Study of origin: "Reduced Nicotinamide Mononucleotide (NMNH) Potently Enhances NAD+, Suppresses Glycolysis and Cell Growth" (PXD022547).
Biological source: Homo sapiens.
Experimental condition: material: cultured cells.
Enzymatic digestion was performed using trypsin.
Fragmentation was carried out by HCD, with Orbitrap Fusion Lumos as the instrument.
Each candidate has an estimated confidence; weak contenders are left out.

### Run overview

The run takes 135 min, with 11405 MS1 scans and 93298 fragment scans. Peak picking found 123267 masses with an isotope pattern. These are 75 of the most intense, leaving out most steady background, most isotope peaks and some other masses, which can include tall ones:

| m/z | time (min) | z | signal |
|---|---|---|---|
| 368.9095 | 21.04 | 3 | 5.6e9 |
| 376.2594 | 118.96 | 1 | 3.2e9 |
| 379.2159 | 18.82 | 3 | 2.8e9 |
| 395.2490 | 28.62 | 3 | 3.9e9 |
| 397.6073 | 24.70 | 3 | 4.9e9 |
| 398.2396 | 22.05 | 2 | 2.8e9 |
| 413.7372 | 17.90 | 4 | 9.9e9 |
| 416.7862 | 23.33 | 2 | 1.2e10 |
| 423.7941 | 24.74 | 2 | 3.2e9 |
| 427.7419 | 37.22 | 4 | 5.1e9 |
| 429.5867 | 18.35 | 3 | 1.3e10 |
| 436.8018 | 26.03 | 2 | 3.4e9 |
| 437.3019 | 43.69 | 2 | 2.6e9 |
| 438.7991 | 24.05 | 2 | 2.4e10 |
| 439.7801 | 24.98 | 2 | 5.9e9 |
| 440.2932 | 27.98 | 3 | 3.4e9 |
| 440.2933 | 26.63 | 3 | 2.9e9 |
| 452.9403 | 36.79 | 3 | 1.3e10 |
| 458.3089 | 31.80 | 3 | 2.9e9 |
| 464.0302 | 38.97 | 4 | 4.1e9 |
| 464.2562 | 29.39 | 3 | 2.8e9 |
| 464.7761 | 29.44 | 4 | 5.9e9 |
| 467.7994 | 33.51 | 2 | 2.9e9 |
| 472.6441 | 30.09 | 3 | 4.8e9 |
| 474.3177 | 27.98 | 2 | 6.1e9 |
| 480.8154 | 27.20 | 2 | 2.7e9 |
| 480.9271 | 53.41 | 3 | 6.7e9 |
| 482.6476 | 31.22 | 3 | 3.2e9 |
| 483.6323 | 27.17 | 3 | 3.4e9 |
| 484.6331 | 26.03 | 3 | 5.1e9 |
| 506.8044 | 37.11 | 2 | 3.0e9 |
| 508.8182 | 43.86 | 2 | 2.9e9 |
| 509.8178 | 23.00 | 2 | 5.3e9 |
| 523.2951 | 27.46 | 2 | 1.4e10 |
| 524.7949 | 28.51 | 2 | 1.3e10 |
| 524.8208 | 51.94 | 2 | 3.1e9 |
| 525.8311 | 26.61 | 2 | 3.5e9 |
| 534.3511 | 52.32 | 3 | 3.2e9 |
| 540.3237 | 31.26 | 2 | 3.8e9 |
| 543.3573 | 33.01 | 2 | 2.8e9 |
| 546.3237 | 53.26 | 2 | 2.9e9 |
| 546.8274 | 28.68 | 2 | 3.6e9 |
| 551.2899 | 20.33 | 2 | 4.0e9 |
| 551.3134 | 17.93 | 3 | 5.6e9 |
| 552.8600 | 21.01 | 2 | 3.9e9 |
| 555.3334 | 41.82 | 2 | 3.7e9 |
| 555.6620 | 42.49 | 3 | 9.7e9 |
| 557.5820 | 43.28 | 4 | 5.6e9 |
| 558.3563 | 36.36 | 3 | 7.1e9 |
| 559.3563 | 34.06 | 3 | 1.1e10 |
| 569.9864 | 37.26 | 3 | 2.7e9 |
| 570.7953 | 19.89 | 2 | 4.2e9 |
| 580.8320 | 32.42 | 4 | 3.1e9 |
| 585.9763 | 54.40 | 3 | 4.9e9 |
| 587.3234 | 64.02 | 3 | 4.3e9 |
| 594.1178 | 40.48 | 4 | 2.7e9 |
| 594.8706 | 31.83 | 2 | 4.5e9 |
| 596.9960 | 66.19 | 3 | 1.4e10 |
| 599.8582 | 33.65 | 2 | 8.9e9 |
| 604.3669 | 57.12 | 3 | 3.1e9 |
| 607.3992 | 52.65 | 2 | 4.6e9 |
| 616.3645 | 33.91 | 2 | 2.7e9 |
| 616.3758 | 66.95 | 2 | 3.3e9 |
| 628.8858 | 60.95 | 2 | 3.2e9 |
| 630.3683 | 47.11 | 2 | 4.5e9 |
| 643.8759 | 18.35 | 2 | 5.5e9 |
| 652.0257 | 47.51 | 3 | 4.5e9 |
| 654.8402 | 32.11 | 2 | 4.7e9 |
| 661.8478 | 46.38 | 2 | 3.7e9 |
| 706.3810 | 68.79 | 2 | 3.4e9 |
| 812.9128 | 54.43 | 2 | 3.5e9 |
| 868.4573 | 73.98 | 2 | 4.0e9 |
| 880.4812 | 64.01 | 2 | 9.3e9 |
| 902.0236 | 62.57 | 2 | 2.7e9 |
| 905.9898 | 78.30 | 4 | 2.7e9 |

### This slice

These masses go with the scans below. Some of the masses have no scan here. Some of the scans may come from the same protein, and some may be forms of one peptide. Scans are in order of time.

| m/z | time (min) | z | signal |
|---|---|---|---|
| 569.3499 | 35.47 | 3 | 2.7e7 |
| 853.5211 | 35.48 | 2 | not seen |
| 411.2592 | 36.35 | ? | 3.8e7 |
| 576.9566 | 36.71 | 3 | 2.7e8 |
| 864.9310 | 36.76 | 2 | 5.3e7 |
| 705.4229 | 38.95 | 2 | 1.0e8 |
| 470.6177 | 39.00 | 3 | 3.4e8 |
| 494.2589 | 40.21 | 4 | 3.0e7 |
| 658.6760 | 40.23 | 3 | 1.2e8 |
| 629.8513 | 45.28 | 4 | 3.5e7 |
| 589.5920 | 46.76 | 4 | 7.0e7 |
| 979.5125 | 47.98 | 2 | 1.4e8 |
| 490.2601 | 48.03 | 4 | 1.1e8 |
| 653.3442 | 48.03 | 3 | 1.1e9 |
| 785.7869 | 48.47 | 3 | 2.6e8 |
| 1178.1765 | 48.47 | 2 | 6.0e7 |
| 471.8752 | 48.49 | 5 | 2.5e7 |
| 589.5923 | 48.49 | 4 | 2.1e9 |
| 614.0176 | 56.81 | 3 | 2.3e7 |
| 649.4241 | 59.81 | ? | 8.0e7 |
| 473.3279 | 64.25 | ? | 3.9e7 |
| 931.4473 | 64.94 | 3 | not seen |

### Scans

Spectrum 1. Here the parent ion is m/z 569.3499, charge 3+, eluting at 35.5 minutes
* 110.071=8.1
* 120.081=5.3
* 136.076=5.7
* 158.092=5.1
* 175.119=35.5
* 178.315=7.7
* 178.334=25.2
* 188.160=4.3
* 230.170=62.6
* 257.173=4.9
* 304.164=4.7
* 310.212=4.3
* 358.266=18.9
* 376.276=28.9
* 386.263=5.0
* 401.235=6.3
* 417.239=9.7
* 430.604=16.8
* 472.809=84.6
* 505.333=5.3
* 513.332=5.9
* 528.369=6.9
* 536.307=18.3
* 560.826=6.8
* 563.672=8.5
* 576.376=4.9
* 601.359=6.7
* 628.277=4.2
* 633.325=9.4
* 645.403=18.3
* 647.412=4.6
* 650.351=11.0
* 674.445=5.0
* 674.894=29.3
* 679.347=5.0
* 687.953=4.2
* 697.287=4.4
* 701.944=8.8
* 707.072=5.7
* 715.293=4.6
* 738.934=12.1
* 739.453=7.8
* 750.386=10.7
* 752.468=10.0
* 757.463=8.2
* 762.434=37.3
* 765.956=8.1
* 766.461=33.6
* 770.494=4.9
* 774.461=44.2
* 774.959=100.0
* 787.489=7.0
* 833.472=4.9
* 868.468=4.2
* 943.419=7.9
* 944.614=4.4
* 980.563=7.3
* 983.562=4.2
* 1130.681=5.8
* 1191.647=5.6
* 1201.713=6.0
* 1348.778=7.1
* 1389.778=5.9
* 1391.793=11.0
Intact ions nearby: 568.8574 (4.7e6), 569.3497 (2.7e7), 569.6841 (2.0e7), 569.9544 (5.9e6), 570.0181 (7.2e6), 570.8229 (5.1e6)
What each peak is: y6^2 = 472.81; tag ion = 230.17; b5 = 762.43; y1 = 175.12; b10^2 = 766.46; y10^2 = 674.89; b1 = 358.27; b8^2 = 645.40; b9^2 = 701.94; parent-17^3 = 563.67; y10 = 1348.78; internal AVK[+229.1629] = 528.37; y9^2 = 601.36; y9 = 1201.71; y8 = 1130.68; b2 = 505.33; F immonium = 120.08; y1-17 = 158.09; b6 = 833.47; b3 = 576.38; y2 = 304.16; b4 = 647.41; y6 = 944.61
Peptide: [+229.1629]-KFAADAVK[+229.1629]LER, probability 90% / K[+229.1629]FAADAVK[+229.1629]LER, probability 10%
The site of the modification is ambiguous.

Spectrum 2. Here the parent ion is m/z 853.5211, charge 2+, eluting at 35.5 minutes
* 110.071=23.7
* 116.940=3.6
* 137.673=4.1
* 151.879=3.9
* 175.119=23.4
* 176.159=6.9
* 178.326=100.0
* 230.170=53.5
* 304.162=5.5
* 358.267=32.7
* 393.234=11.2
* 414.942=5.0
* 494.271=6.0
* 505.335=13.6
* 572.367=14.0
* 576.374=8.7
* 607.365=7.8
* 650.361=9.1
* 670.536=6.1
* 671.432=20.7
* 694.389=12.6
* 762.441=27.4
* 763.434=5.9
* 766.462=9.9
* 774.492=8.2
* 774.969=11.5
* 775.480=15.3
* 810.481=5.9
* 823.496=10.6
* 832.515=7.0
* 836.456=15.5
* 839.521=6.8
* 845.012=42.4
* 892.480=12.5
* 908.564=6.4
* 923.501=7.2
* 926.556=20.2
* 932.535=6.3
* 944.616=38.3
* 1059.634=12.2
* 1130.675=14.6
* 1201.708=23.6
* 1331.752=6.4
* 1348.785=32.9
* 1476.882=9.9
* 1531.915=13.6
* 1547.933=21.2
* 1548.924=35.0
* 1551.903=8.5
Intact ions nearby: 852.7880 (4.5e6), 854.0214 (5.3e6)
Same neutral mass as scan 1, at another charge and at about the same time. A modification may sit on another residue here, which would move the fragments between the two sites. Shared peaks include that scan's b5, b10^2, y1, y2, y6, y8, y9 and y10.
What each peak is: tag ion = 230.17; parent-17^2 = 845.01; y6 = 944.62; y10 = 1348.79; b5 = 762.44; y9 = 1201.71; y1 = 175.12; y8 = 1130.68; b2 = 505.34; b10 = 1531.92; y7 = 1059.63; b10^2 = 766.46; b3 = 576.37; y4 = 774.49; y10-17 = 1331.75; b7 = 932.54; y2 = 304.16
Peptide: K[+229.1629]FAADAVK[+229.1629]LER, probability 90% / [+229.1629]-KFAADAVK[+229.1629]LER, probability 5%
The site of the modification is ambiguous.

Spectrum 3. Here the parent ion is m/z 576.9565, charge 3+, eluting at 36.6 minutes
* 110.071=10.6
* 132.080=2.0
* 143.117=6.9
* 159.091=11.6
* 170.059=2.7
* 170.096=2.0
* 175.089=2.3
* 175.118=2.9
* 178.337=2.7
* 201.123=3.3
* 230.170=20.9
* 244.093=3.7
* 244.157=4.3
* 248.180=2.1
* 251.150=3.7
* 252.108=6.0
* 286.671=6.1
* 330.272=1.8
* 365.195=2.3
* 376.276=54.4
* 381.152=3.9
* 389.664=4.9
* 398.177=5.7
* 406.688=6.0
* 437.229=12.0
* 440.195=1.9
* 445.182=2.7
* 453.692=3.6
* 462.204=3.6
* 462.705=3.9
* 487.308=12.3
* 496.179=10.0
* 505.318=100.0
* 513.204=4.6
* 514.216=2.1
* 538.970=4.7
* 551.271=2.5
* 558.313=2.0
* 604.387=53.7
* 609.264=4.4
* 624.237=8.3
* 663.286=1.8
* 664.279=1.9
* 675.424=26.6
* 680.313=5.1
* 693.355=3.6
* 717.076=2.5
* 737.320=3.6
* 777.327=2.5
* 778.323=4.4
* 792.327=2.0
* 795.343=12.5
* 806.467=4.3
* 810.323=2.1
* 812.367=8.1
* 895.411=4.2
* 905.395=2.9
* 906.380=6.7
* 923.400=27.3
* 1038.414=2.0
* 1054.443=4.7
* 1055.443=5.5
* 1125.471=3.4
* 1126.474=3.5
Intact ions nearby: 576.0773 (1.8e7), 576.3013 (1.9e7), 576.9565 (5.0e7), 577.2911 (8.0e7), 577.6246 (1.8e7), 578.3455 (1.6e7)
What each peak is: y2 = 505.32; y1 = 376.28; y3 = 604.39; b7 = 923.40; y4 = 675.42; tag ion = 230.17; b6 = 795.34; y2-18 = 487.31; b3 = 437.23; W immonium = 159.09; H immonium = 110.07; internal HNED = 496.18; b7-17 = 906.38; internal HN = 252.11; b6^2 = 398.18; b8 13C = 1055.44; b5 = 680.31; b6-17^2 = 389.66; b8 = 1054.44; y2-18^2 = 244.16; y5 = 806.47; a7 = 895.41; internal HNE = 381.15; b7^2 13C = 462.71; internal NE = 244.09; internal LH = 251.15; b7-17^2 = 453.69; b7^2 = 462.20; b9 13C = 1126.47; b9 = 1125.47; b7-18 = 905.40; b6-18 = 777.33; b4 = 551.27; internal LHN = 365.20; b5-17 = 663.29
Peptide: WLHNEDQMAVEK[+229.1629], probability 99%

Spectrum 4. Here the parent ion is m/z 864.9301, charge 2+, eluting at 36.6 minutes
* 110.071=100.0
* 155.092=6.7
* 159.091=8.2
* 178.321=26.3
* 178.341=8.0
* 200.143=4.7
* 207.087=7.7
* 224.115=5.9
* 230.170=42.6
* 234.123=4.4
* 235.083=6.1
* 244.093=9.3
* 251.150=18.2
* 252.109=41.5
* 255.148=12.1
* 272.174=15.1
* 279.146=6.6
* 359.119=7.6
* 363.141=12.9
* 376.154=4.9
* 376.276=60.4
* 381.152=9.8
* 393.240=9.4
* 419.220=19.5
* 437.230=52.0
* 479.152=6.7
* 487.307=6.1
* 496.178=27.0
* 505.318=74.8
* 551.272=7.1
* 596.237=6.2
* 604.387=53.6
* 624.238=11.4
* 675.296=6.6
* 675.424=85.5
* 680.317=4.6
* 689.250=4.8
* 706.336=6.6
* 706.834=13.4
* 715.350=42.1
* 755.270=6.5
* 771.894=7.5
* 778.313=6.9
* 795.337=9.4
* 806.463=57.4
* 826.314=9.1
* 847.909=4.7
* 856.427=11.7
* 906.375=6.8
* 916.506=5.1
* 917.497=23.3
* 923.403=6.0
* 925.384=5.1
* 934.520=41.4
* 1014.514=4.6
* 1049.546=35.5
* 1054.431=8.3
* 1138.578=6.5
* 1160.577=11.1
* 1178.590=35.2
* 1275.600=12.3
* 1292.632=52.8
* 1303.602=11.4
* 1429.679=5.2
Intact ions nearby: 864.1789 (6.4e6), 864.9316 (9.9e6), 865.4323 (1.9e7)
Same neutral mass as scan 3, at another charge and at about the same time. The peaks in common include that scan's b6, b7, b8, y1, y2, y3, y4 and y5.
What each peak is: H immonium = 110.07; y4 = 675.42; y2 = 505.32; y1 = 376.28; y5 = 806.46; y3 = 604.39; y9 = 1292.63; b3 = 437.23; tag ion = 230.17; y10^2 = 715.35; internal HN = 252.11; y6 = 934.52; y7 = 1049.55; y8 = 1178.59; internal HNED = 496.18; y6-17 = 917.50; b3-18 = 419.22; internal LH = 251.15; a2 = 272.17; y10-17^2 = 706.83; internal HNE-18 = 363.14; y9-17 = 1275.60; parent-17^2 = 856.43; y8-18 = 1160.58; internal HNE = 381.15; b6 = 795.34; internal NE = 244.09; b8 = 1054.43; W immonium = 159.09; internal NED = 359.12; y11^2 = 771.89; b4 = 551.27; b6-17 = 778.31; b7-17 = 906.38; y10-18^2 = 706.34; y2-18 = 487.31; b7 = 923.40; internal HN-28 = 224.12; y10 = 1429.68; y6-18 = 916.51; b5 = 680.32
Peptide: WLHNEDQMAVEK[+229.1629], probability 99%

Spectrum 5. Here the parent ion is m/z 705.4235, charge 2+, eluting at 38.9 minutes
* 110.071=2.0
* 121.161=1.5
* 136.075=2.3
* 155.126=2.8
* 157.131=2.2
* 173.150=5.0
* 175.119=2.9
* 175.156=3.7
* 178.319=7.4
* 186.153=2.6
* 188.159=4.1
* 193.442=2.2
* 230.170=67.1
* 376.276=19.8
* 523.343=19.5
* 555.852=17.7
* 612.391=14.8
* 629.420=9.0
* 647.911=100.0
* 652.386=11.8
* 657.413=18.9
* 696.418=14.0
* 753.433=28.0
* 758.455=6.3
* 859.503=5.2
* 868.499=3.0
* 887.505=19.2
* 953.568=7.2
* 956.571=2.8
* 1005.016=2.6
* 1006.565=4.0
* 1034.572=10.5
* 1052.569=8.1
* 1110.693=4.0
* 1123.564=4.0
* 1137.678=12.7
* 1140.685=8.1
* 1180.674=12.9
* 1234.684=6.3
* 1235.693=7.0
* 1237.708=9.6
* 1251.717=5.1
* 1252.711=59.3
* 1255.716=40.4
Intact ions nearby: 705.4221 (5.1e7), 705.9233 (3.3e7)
What each peak is: y7^2 = 647.91; tag ion = 230.17; y4 = 753.43; y1 = 376.28; y2 = 523.34; b6 = 887.51; b4 = 657.41; y5^2 = 555.85; y6^2 = 612.39; parent-18^2 = 696.42; y3 = 652.39; b7 = 1034.57; a4 = 629.42; b5 = 758.46; a6 = 859.50; y5 = 1110.69
Peptide: DALK[+229.1629]TEFK[+229.1629], probability 99%

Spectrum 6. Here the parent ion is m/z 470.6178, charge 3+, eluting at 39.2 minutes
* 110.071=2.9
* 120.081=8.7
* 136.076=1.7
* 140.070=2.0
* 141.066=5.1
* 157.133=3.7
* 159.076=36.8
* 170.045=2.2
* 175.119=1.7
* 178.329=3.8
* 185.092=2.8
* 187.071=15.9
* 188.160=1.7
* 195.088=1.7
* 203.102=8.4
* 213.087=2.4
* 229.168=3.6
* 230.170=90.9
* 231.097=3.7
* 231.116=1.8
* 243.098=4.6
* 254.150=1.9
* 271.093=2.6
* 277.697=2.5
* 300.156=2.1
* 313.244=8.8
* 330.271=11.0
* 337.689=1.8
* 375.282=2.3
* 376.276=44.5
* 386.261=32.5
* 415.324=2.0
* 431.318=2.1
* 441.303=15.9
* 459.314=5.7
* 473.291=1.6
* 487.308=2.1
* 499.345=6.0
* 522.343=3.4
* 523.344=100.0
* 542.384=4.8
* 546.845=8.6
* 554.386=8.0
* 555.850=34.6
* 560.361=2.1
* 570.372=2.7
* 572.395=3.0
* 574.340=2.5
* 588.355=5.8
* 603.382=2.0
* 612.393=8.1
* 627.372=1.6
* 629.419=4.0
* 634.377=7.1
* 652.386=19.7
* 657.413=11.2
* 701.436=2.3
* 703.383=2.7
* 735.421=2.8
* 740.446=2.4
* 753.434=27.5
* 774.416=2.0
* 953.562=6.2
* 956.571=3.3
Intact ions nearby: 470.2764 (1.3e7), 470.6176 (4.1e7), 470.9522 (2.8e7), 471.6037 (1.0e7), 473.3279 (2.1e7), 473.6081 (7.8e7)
The same neutral mass as scan 5, in a different charge state and at about the same time. The peaks in common include that scan's b4, y1, y2, y3, y4, y5^2 and y6^2.
What each peak is: y2 = 523.34; tag ion = 230.17; y1 = 376.28; a2 = 159.08; y5^2 = 555.85; y4 = 753.43; y3 = 652.39; b2 = 187.07; internal K[+229.1629]T-18 = 441.30; b4 = 657.41; F immonium = 120.08; y5-18^2 = 546.85; internal TE-28 = 203.10; y6^2 = 612.39; internal LK[+229.1629]T-18 = 554.39; y3-18 = 634.38; internal K[+229.1629]TE = 588.36; internal K[+229.1629]T = 459.31; internal ALK[+229.1629] = 542.38; a4 = 629.42; internal TE = 231.10; internal LK[+229.1629]T = 572.40; y4-18 = 735.42; b5-18 = 740.45; internal TE-18 = 213.09; internal LK[+229.1629]TE = 701.44; b3 = 300.16; internal K[+229.1629]T-28 = 431.32; y6-18^2 = 603.38
Peptide: DALK[+229.1629]TEFK[+229.1629], probability 99%

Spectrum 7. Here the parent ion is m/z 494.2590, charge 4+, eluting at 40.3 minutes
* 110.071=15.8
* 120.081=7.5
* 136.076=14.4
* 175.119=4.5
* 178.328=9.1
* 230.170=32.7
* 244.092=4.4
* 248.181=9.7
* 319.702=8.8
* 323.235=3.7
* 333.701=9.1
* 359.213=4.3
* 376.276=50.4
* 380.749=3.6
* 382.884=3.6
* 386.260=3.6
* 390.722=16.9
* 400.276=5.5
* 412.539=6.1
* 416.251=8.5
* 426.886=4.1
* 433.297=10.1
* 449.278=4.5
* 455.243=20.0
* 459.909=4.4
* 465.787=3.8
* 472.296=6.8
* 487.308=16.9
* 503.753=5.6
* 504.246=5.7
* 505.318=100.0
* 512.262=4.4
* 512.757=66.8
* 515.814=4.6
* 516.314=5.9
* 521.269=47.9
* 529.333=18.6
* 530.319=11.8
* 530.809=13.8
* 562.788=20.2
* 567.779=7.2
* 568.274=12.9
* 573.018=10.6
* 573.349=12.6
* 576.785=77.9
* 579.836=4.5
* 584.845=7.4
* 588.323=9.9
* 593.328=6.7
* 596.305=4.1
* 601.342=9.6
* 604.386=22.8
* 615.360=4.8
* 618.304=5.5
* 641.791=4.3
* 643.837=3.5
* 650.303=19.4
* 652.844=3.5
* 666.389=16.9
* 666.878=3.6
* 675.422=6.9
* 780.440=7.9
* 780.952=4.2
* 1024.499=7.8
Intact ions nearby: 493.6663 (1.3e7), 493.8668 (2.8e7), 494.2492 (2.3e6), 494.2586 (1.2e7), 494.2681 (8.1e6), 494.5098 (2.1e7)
Against scan 3, the neutral mass is about 245.16 Da heavier. Recurring here: that scan's y1, y2, y3 and y4.
What each peak is: y2 = 505.32; b7^2 = 576.79; b6^2 = 512.76; y1 = 376.28; tag ion = 230.17; y3 = 604.39; b5^2 = 455.24; b8^2 = 650.30; b2 = 529.33; b3 = 666.39; b4^2 = 390.72; y2-18 = 487.31; H immonium = 110.07; b7-17^2 = 568.27; b3^2 = 333.70; b1 = 416.25; b4 = 780.44; b6 = 1024.50; b7-18^2 = 567.78; y4 = 675.42; b6-17^2 = 504.25; b6-18^2 = 503.75; internal NE = 244.09; b8-17^2 = 641.79
Peptide: [+229.1629]-WLHNEDQM[+15.9949]AVEK[+229.1629], probability 99%

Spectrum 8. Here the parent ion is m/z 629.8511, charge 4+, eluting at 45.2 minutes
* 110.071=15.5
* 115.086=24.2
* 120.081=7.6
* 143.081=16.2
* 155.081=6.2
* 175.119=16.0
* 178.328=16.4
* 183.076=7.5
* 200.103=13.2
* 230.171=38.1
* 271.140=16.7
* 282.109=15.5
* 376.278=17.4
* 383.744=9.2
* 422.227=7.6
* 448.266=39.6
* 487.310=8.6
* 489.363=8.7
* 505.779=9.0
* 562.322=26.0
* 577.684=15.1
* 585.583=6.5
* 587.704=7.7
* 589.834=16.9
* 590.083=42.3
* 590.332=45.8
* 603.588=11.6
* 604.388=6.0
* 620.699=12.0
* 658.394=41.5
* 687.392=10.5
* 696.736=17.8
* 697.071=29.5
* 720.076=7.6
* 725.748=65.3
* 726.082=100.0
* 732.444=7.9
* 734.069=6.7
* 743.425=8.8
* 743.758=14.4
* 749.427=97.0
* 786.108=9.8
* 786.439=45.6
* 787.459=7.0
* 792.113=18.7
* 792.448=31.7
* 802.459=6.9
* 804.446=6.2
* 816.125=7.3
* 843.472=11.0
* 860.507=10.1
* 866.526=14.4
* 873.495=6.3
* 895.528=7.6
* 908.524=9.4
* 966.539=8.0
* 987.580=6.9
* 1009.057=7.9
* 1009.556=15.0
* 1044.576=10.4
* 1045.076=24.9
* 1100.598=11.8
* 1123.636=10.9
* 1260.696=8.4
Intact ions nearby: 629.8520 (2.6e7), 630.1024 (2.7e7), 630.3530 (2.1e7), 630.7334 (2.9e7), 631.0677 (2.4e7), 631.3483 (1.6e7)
What each peak is: y14^3 13C = 726.08; y15^3 = 749.43; y14^3 = 725.75; y12^3 = 658.39; y5^2 = 448.27; tag ion = 230.17; y16^3 13C = 792.45; y13^3 13C = 697.07; y7^2 = 562.32; a2 = 115.09; y16^3 = 792.11; y13^3 = 696.74; b3 = 271.14; b2 = 143.08; y1 = 175.12; H immonium = 110.07; y10^3 = 577.68; internal AQ = 200.10; y11^3 = 620.70; y7 = 1123.64; y9^2 = 687.39; y4^2 = 383.74; y6^2 = 505.78; internal EK[+229.1629] = 487.31; y8 = 1260.70; F immonium = 120.08; y5 = 895.53
Peptide: AAQASDLEK[+229.1629]IHLDEK[+229.1629]SFR, probability 99%

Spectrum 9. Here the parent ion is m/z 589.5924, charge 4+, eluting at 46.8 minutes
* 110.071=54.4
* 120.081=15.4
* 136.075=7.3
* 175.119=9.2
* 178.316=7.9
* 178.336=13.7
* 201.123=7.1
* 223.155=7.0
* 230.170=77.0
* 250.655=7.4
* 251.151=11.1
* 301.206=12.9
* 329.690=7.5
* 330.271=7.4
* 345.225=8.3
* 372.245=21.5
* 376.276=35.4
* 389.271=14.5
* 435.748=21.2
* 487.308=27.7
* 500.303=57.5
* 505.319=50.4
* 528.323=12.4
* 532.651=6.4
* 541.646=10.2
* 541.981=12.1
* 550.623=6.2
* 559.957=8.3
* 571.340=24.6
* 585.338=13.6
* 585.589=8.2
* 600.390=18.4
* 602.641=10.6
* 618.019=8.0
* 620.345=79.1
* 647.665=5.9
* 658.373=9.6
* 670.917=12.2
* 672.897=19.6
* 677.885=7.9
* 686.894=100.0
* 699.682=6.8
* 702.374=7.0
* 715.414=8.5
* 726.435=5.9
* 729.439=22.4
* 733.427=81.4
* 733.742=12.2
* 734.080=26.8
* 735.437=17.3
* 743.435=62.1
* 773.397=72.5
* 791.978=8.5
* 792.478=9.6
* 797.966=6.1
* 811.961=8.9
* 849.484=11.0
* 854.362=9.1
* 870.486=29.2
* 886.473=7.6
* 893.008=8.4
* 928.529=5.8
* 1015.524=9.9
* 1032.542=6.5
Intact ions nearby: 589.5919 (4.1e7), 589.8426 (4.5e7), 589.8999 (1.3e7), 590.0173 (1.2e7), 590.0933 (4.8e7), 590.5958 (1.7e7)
What each peak is: b9^2 = 686.89; y4 = 733.43; y3 = 620.35; tag ion = 230.17; b6 = 773.40; b10^2 = 743.44; b3 = 500.30; H immonium = 110.07; y2 = 505.32; y1 = 376.28; y5 = 870.49; y2-18 = 487.31; b4 = 571.34; b2 = 372.25; y5^2 = 435.75; internal LEK[+229.1629] = 600.39; y8^2 = 735.44; parent-17^4 = 585.34; b1 = 301.21; y9^3 = 528.32; y7^2 = 670.92; b11^3 13C = 541.98; internal IH = 251.15; y10^2 = 849.48; b11^3 = 541.65; b8 = 1015.52; y9^2 13C = 792.48; b5 = 658.37; b11^2 = 811.96; y9^2 = 791.98; y4-18 = 715.41; y11^2 = 893.01; parent-17^4 13C = 585.59; b9-18^2 = 677.89; b7 = 886.47; internal IH-28 = 223.16; y8-18^2 = 726.44; y12^2 = 928.53
Peptide: [+229.1629]-AAQASDLEK[+229.1629]IHLDEK[+229.1629], probability 99%

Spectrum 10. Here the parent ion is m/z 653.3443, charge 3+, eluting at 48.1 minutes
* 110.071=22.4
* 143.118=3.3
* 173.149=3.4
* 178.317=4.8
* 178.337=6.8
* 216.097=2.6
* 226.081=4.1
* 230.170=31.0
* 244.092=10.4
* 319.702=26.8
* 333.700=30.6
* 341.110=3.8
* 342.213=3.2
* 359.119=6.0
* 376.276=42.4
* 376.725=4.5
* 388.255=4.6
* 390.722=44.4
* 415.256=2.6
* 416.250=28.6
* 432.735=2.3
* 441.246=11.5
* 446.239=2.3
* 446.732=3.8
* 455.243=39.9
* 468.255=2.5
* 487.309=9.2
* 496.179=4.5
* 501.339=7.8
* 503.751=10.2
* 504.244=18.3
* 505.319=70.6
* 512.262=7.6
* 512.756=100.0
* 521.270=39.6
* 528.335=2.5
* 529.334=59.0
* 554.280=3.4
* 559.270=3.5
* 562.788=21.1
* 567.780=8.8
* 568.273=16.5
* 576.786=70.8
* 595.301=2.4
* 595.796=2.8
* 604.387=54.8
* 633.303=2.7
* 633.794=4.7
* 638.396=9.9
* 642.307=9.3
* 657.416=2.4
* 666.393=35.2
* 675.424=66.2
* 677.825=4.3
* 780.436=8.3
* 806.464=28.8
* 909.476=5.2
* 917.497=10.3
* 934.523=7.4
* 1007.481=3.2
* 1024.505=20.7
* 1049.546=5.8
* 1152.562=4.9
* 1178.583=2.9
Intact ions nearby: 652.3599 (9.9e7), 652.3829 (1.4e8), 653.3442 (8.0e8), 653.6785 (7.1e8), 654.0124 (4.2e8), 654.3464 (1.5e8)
Relative to scan 3, the neutral mass is about 229.16 Da heavier. Shared peaks include scan 3's y1, y2, y3, y4 and y5. Moved by the same mass, divided by the ion's charge: that scan's b3 to 666.39, b4 to 780.44, b5 to 909.48, b6 to 1024.51, b6^2 to 512.76.
What each peak is: b6^2 = 512.76; b7^2 = 576.79; y2 = 505.32; y4 = 675.42; b2 = 529.33; y3 = 604.39; b4^2 = 390.72; y1 = 376.28; b5^2 = 455.24; b3 = 666.39; tag ion = 230.17; b3^2 = 333.70; y5 = 806.46; b1 = 416.25; H immonium = 110.07; b6 = 1024.51; b6-17^2 = 504.24; b7-17^2 = 568.27; internal NE = 244.09; y6-17 = 917.50; b6-18^2 = 503.75; a3 = 638.40; b8^2 = 642.31; y2-18 = 487.31; b7-18^2 = 567.78; b4 = 780.44; a2 = 501.34; y6 = 934.52; internal NED = 359.12; y7 = 1049.55; b5 = 909.48; b7 = 1152.56; b8-17^2 = 633.79; a1 = 388.26; internal HNED = 496.18; b9^2 = 677.83; internal NE-18 = 226.08; b5-17^2 = 446.73; internal NED-18 = 341.11; b6-17 = 1007.48; y8 = 1178.58; b8-18^2 = 633.30; internal NE-28 = 216.10; y4-18 = 657.42; b5-18^2 = 446.24
Peptide: [+229.1629]-WLHNEDQMAVEK[+229.1629], probability 99%

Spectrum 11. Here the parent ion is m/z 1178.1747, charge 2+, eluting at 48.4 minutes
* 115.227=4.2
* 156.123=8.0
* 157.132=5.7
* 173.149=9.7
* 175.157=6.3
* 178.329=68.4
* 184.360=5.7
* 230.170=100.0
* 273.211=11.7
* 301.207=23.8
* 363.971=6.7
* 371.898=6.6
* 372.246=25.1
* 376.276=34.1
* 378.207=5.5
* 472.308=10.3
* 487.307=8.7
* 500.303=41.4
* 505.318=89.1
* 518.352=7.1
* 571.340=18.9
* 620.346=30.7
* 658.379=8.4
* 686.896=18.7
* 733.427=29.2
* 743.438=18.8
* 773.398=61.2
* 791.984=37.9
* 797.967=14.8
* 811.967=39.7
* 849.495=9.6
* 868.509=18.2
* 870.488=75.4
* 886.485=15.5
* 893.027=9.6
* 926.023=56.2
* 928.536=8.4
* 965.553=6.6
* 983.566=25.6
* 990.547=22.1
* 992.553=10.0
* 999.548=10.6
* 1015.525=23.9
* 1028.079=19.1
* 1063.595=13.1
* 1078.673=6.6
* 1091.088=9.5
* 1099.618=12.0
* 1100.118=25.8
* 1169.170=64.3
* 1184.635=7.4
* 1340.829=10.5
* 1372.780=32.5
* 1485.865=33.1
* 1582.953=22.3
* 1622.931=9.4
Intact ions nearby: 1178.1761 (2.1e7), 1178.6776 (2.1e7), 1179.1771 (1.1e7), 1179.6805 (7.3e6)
Same neutral mass as scan 9, in a different charge state, but 2 min later. Shared peaks include scan 9's y1, y2, y3, y4, y5, y9^2, y10^2 and y12^2.
What each peak is: tag ion = 230.17; y2 = 505.32; y5 = 870.49; parent-18^2 = 1169.17; b6 = 773.40; b13^2 = 926.02; b3 = 500.30; b11^2 = 811.97; y9^2 = 791.98; y1 = 376.28; b10 = 1485.87; b9 = 1372.78; y3 = 620.35; y4 = 733.43; y6 = 983.57; b2 = 372.25; b8 = 1015.53; b1 = 301.21; y9 = 1582.95; b14^2 = 990.55; y14^2 = 1028.08; b4 = 571.34; b10^2 = 743.44; b9^2 = 686.90; b12^2 = 868.51; b7 = 886.49; a1 = 273.21; y7 = 1340.83; a3 = 472.31; y13^2 = 992.55; y10^2 = 849.50; b11 = 1622.93; y2-18 = 487.31; y12^2 = 928.54; y6-18 = 965.55
Peptide: [+229.1629]-AAQASDLEK[+229.1629]IHLDEK[+229.1629], probability 99%

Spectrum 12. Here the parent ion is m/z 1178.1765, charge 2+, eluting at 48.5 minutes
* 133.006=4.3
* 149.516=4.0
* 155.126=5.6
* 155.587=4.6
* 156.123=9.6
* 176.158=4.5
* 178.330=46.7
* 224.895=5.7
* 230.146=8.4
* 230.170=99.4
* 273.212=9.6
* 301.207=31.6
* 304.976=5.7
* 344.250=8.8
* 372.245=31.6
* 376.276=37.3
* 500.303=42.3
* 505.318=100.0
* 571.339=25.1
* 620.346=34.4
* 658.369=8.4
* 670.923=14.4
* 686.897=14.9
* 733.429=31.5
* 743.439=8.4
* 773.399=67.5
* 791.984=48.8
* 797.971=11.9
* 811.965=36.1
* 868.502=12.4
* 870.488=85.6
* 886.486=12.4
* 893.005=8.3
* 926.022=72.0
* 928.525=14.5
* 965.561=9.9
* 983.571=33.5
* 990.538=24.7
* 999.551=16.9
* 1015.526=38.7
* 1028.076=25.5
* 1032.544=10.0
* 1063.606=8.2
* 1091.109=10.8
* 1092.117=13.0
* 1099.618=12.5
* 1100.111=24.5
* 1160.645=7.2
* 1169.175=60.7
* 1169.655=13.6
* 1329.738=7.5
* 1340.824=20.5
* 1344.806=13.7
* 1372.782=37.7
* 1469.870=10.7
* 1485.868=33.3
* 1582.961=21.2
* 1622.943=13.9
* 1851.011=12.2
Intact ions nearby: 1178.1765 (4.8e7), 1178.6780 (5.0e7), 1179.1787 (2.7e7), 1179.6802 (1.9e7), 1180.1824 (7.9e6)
Same neutral mass as scan 9, at another charge, but 2 min later. Recurring here: scan 9's y2, y3, y4, y5, y7^2, y9^2, y11^2 and y12^2.
What each peak is: y2 = 505.32; tag ion = 230.17; y5 = 870.49; b13^2 = 926.02; b6 = 773.40; parent-18^2 = 1169.18; y9^2 = 791.98; b3 = 500.30; b8 = 1015.53; b9 = 1372.78; y1 = 376.28; b11^2 = 811.97; y3 = 620.35; y6 = 983.57; b10 = 1485.87; b1 = 301.21; b2 = 372.25; y4 = 733.43; y14^2 = 1028.08; b4 = 571.34; b14^2 = 990.54; y9 = 1582.96; y7 = 1340.82; b9^2 = 686.90; y12^2 = 928.53; y7^2 = 670.92; parent-17^2 = 1169.66; b12^2 = 868.50; b7 = 886.49; y8 = 1469.87; y6-18 = 965.56; a1 = 273.21; a2 = 344.25; b5 = 658.37; b10^2 = 743.44; y11^2 = 893.01
Peptide: [+229.1629]-AAQASDLEK[+229.1629]IHLDEK[+229.1629], probability 99%

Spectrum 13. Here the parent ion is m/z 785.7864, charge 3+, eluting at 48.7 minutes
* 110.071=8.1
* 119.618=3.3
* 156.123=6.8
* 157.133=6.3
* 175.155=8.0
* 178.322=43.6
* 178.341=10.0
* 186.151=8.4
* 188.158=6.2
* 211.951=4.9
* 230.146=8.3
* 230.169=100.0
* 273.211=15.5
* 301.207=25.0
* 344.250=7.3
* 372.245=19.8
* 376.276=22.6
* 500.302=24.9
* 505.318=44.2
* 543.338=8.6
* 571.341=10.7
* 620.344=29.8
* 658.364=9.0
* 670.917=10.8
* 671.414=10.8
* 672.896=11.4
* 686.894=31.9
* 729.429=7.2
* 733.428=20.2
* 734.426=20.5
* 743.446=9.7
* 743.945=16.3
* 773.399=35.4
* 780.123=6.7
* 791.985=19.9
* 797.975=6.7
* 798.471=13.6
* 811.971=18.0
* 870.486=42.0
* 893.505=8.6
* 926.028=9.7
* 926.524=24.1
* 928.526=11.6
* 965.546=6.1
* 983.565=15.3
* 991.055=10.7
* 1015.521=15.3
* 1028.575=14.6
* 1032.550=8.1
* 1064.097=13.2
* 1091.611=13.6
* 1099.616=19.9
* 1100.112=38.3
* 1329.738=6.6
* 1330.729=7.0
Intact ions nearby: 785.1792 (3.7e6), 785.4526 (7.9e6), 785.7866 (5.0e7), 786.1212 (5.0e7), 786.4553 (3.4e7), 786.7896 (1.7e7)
The same neutral mass as scan 12, in a different charge state and at about the same time. The peaks in common include that scan's y2, y3, y4, y5, y6, y7^2, y9^2 and y12^2.
What each peak is: tag ion = 230.17; y2 = 505.32; y5 = 870.49; b6 = 773.40; b9^2 = 686.89; y3 = 620.34; b1 = 301.21; b3 = 500.30; y1 = 376.28; b10-18^2 = 734.43; y4 = 733.43; y9^2 = 791.99; b2 = 372.25; b11^2 = 811.97; b10^2 13C = 743.95; a1 = 273.21; y6 = 983.57; b8 = 1015.52; y12^2 = 928.53; y7^2 13C = 671.41; y7^2 = 670.92; b4 = 571.34; b10^2 = 743.45; b13^2 = 926.03; b5 = 658.36; H immonium = 110.07; a2 = 344.25
Peptide: [+229.1629]-AAQASDLEK[+229.1629]IHLDEK[+229.1629], probability 99%

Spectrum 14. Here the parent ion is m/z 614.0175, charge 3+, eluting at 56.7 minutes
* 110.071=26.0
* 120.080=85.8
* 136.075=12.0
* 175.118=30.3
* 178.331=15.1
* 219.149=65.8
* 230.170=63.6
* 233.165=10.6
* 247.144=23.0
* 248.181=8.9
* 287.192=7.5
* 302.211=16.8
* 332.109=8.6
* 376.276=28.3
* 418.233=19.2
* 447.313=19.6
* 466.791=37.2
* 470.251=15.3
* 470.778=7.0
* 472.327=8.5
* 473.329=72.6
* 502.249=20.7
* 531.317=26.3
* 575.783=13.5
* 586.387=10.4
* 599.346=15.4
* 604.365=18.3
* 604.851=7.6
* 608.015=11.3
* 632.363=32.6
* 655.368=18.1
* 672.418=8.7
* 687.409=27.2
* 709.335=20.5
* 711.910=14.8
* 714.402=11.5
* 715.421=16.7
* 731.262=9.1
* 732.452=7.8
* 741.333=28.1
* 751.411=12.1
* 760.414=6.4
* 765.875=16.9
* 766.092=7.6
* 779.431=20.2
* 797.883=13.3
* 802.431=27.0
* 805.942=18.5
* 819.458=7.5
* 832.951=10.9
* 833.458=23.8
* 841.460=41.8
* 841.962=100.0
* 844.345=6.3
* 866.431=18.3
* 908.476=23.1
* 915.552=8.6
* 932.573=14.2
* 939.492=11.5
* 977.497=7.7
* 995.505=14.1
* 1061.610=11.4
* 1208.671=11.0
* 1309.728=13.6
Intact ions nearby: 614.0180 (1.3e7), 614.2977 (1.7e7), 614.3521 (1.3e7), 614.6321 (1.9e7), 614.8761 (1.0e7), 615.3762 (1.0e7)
What each peak is: F immonium = 120.08; tag ion = 230.17; y6^2 = 466.79; b4 = 632.36; y1 = 175.12; b3 = 531.32; b11^2 = 833.46; b6 = 908.48; b5 = 779.43; b2 = 418.23; a4 = 604.37; y9^2 = 655.37; y3^2 = 302.21; y4-17 = 715.42; y10^2 = 711.91; y6 = 932.57; b7 = 995.51; y9 = 1309.73; y7 = 1061.61; parent-18^3 = 608.02; y8 = 1208.67; y3-17 = 586.39; y6-17 = 915.55; y4 = 732.45; b7-18 = 977.50; y8^2 = 604.85; b1 = 287.19
Peptide: [+229.1629]-GMITFESIEK[+229.1629]AR, probability 99%

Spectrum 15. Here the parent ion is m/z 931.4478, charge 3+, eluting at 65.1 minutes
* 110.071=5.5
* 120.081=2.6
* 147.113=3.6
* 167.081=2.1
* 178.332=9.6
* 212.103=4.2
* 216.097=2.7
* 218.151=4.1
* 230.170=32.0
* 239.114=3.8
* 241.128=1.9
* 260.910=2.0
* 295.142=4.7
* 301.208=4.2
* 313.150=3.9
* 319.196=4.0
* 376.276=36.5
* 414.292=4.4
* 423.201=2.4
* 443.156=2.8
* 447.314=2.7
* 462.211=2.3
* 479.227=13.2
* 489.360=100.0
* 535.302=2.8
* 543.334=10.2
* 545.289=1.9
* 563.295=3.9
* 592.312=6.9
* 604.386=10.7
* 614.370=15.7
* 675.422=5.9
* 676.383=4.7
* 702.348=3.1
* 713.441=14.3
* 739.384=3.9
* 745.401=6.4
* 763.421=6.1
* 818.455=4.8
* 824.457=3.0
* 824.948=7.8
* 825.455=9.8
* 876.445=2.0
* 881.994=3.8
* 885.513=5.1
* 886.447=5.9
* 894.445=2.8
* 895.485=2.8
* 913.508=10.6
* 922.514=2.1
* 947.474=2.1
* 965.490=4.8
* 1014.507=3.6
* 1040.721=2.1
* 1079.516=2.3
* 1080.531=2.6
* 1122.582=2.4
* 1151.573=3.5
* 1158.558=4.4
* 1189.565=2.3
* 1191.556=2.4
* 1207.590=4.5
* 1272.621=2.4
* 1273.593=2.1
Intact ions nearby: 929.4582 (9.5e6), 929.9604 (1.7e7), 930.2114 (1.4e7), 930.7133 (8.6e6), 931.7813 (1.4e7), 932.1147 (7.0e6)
What each peak is: nothing assigned
Peptide: none found

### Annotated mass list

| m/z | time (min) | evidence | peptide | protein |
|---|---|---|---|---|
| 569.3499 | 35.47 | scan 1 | [+229.1629]-KFAADAVK[+229.1629]LER (site uncertain) | TALDO1 |
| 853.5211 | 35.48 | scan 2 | K[+229.1629]FAADAVK[+229.1629]LER (site uncertain) | TALDO1 |
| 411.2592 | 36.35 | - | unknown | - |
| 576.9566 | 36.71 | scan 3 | WLHNEDQMAVEK[+229.1629] | TALDO1 |
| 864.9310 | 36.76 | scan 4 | WLHNEDQMAVEK[+229.1629] | TALDO1 |
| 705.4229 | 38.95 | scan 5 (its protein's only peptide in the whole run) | DALK[+229.1629]TEFK[+229.1629] | ATP5F1E (or a close relative) (rests on one peptide) |
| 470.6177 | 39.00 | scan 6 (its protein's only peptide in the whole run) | DALK[+229.1629]TEFK[+229.1629] | ATP5F1E (or a close relative) (rests on one peptide) |
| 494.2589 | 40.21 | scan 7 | [+229.1629]-WLHNEDQM[+15.9949]AVEK[+229.1629] | TALDO1 |
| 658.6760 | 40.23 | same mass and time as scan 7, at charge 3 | [+229.1629]-WLHNEDQM[+15.9949]AVEK[+229.1629] | TALDO1 |
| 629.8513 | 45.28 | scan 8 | AAQASDLEK[+229.1629]IHLDEK[+229.1629]SFR | TALDO1 |
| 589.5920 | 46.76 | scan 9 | [+229.1629]-AAQASDLEK[+229.1629]IHLDEK[+229.1629] | TALDO1 |
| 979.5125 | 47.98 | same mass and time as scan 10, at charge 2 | [+229.1629]-WLHNEDQMAVEK[+229.1629] | TALDO1 |
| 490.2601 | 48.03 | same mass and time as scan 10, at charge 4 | [+229.1629]-WLHNEDQMAVEK[+229.1629] | TALDO1 |
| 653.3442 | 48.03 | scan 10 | [+229.1629]-WLHNEDQMAVEK[+229.1629] | TALDO1 |
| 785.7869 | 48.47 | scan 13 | [+229.1629]-AAQASDLEK[+229.1629]IHLDEK[+229.1629] | TALDO1 |
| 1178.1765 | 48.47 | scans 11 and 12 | [+229.1629]-AAQASDLEK[+229.1629]IHLDEK[+229.1629] | TALDO1 |
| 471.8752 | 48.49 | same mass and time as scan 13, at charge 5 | [+229.1629]-AAQASDLEK[+229.1629]IHLDEK[+229.1629] | TALDO1 |
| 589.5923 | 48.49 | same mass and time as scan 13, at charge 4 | [+229.1629]-AAQASDLEK[+229.1629]IHLDEK[+229.1629] | TALDO1 |
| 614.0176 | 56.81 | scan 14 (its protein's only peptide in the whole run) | [+229.1629]-GMITFESIEK[+229.1629]AR | PLGRKT (rests on one peptide) |
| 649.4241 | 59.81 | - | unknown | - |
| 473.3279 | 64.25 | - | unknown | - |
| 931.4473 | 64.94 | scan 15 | unknown | - |

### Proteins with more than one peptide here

- Scans 1, 2, 3, 4, 7, 8, 9, 10, 11, 12 and 13: 4 peptides of Transaldolase (TALDO1, P37837). These scans cover residues 278-307 and 314-324 of its 337 residues.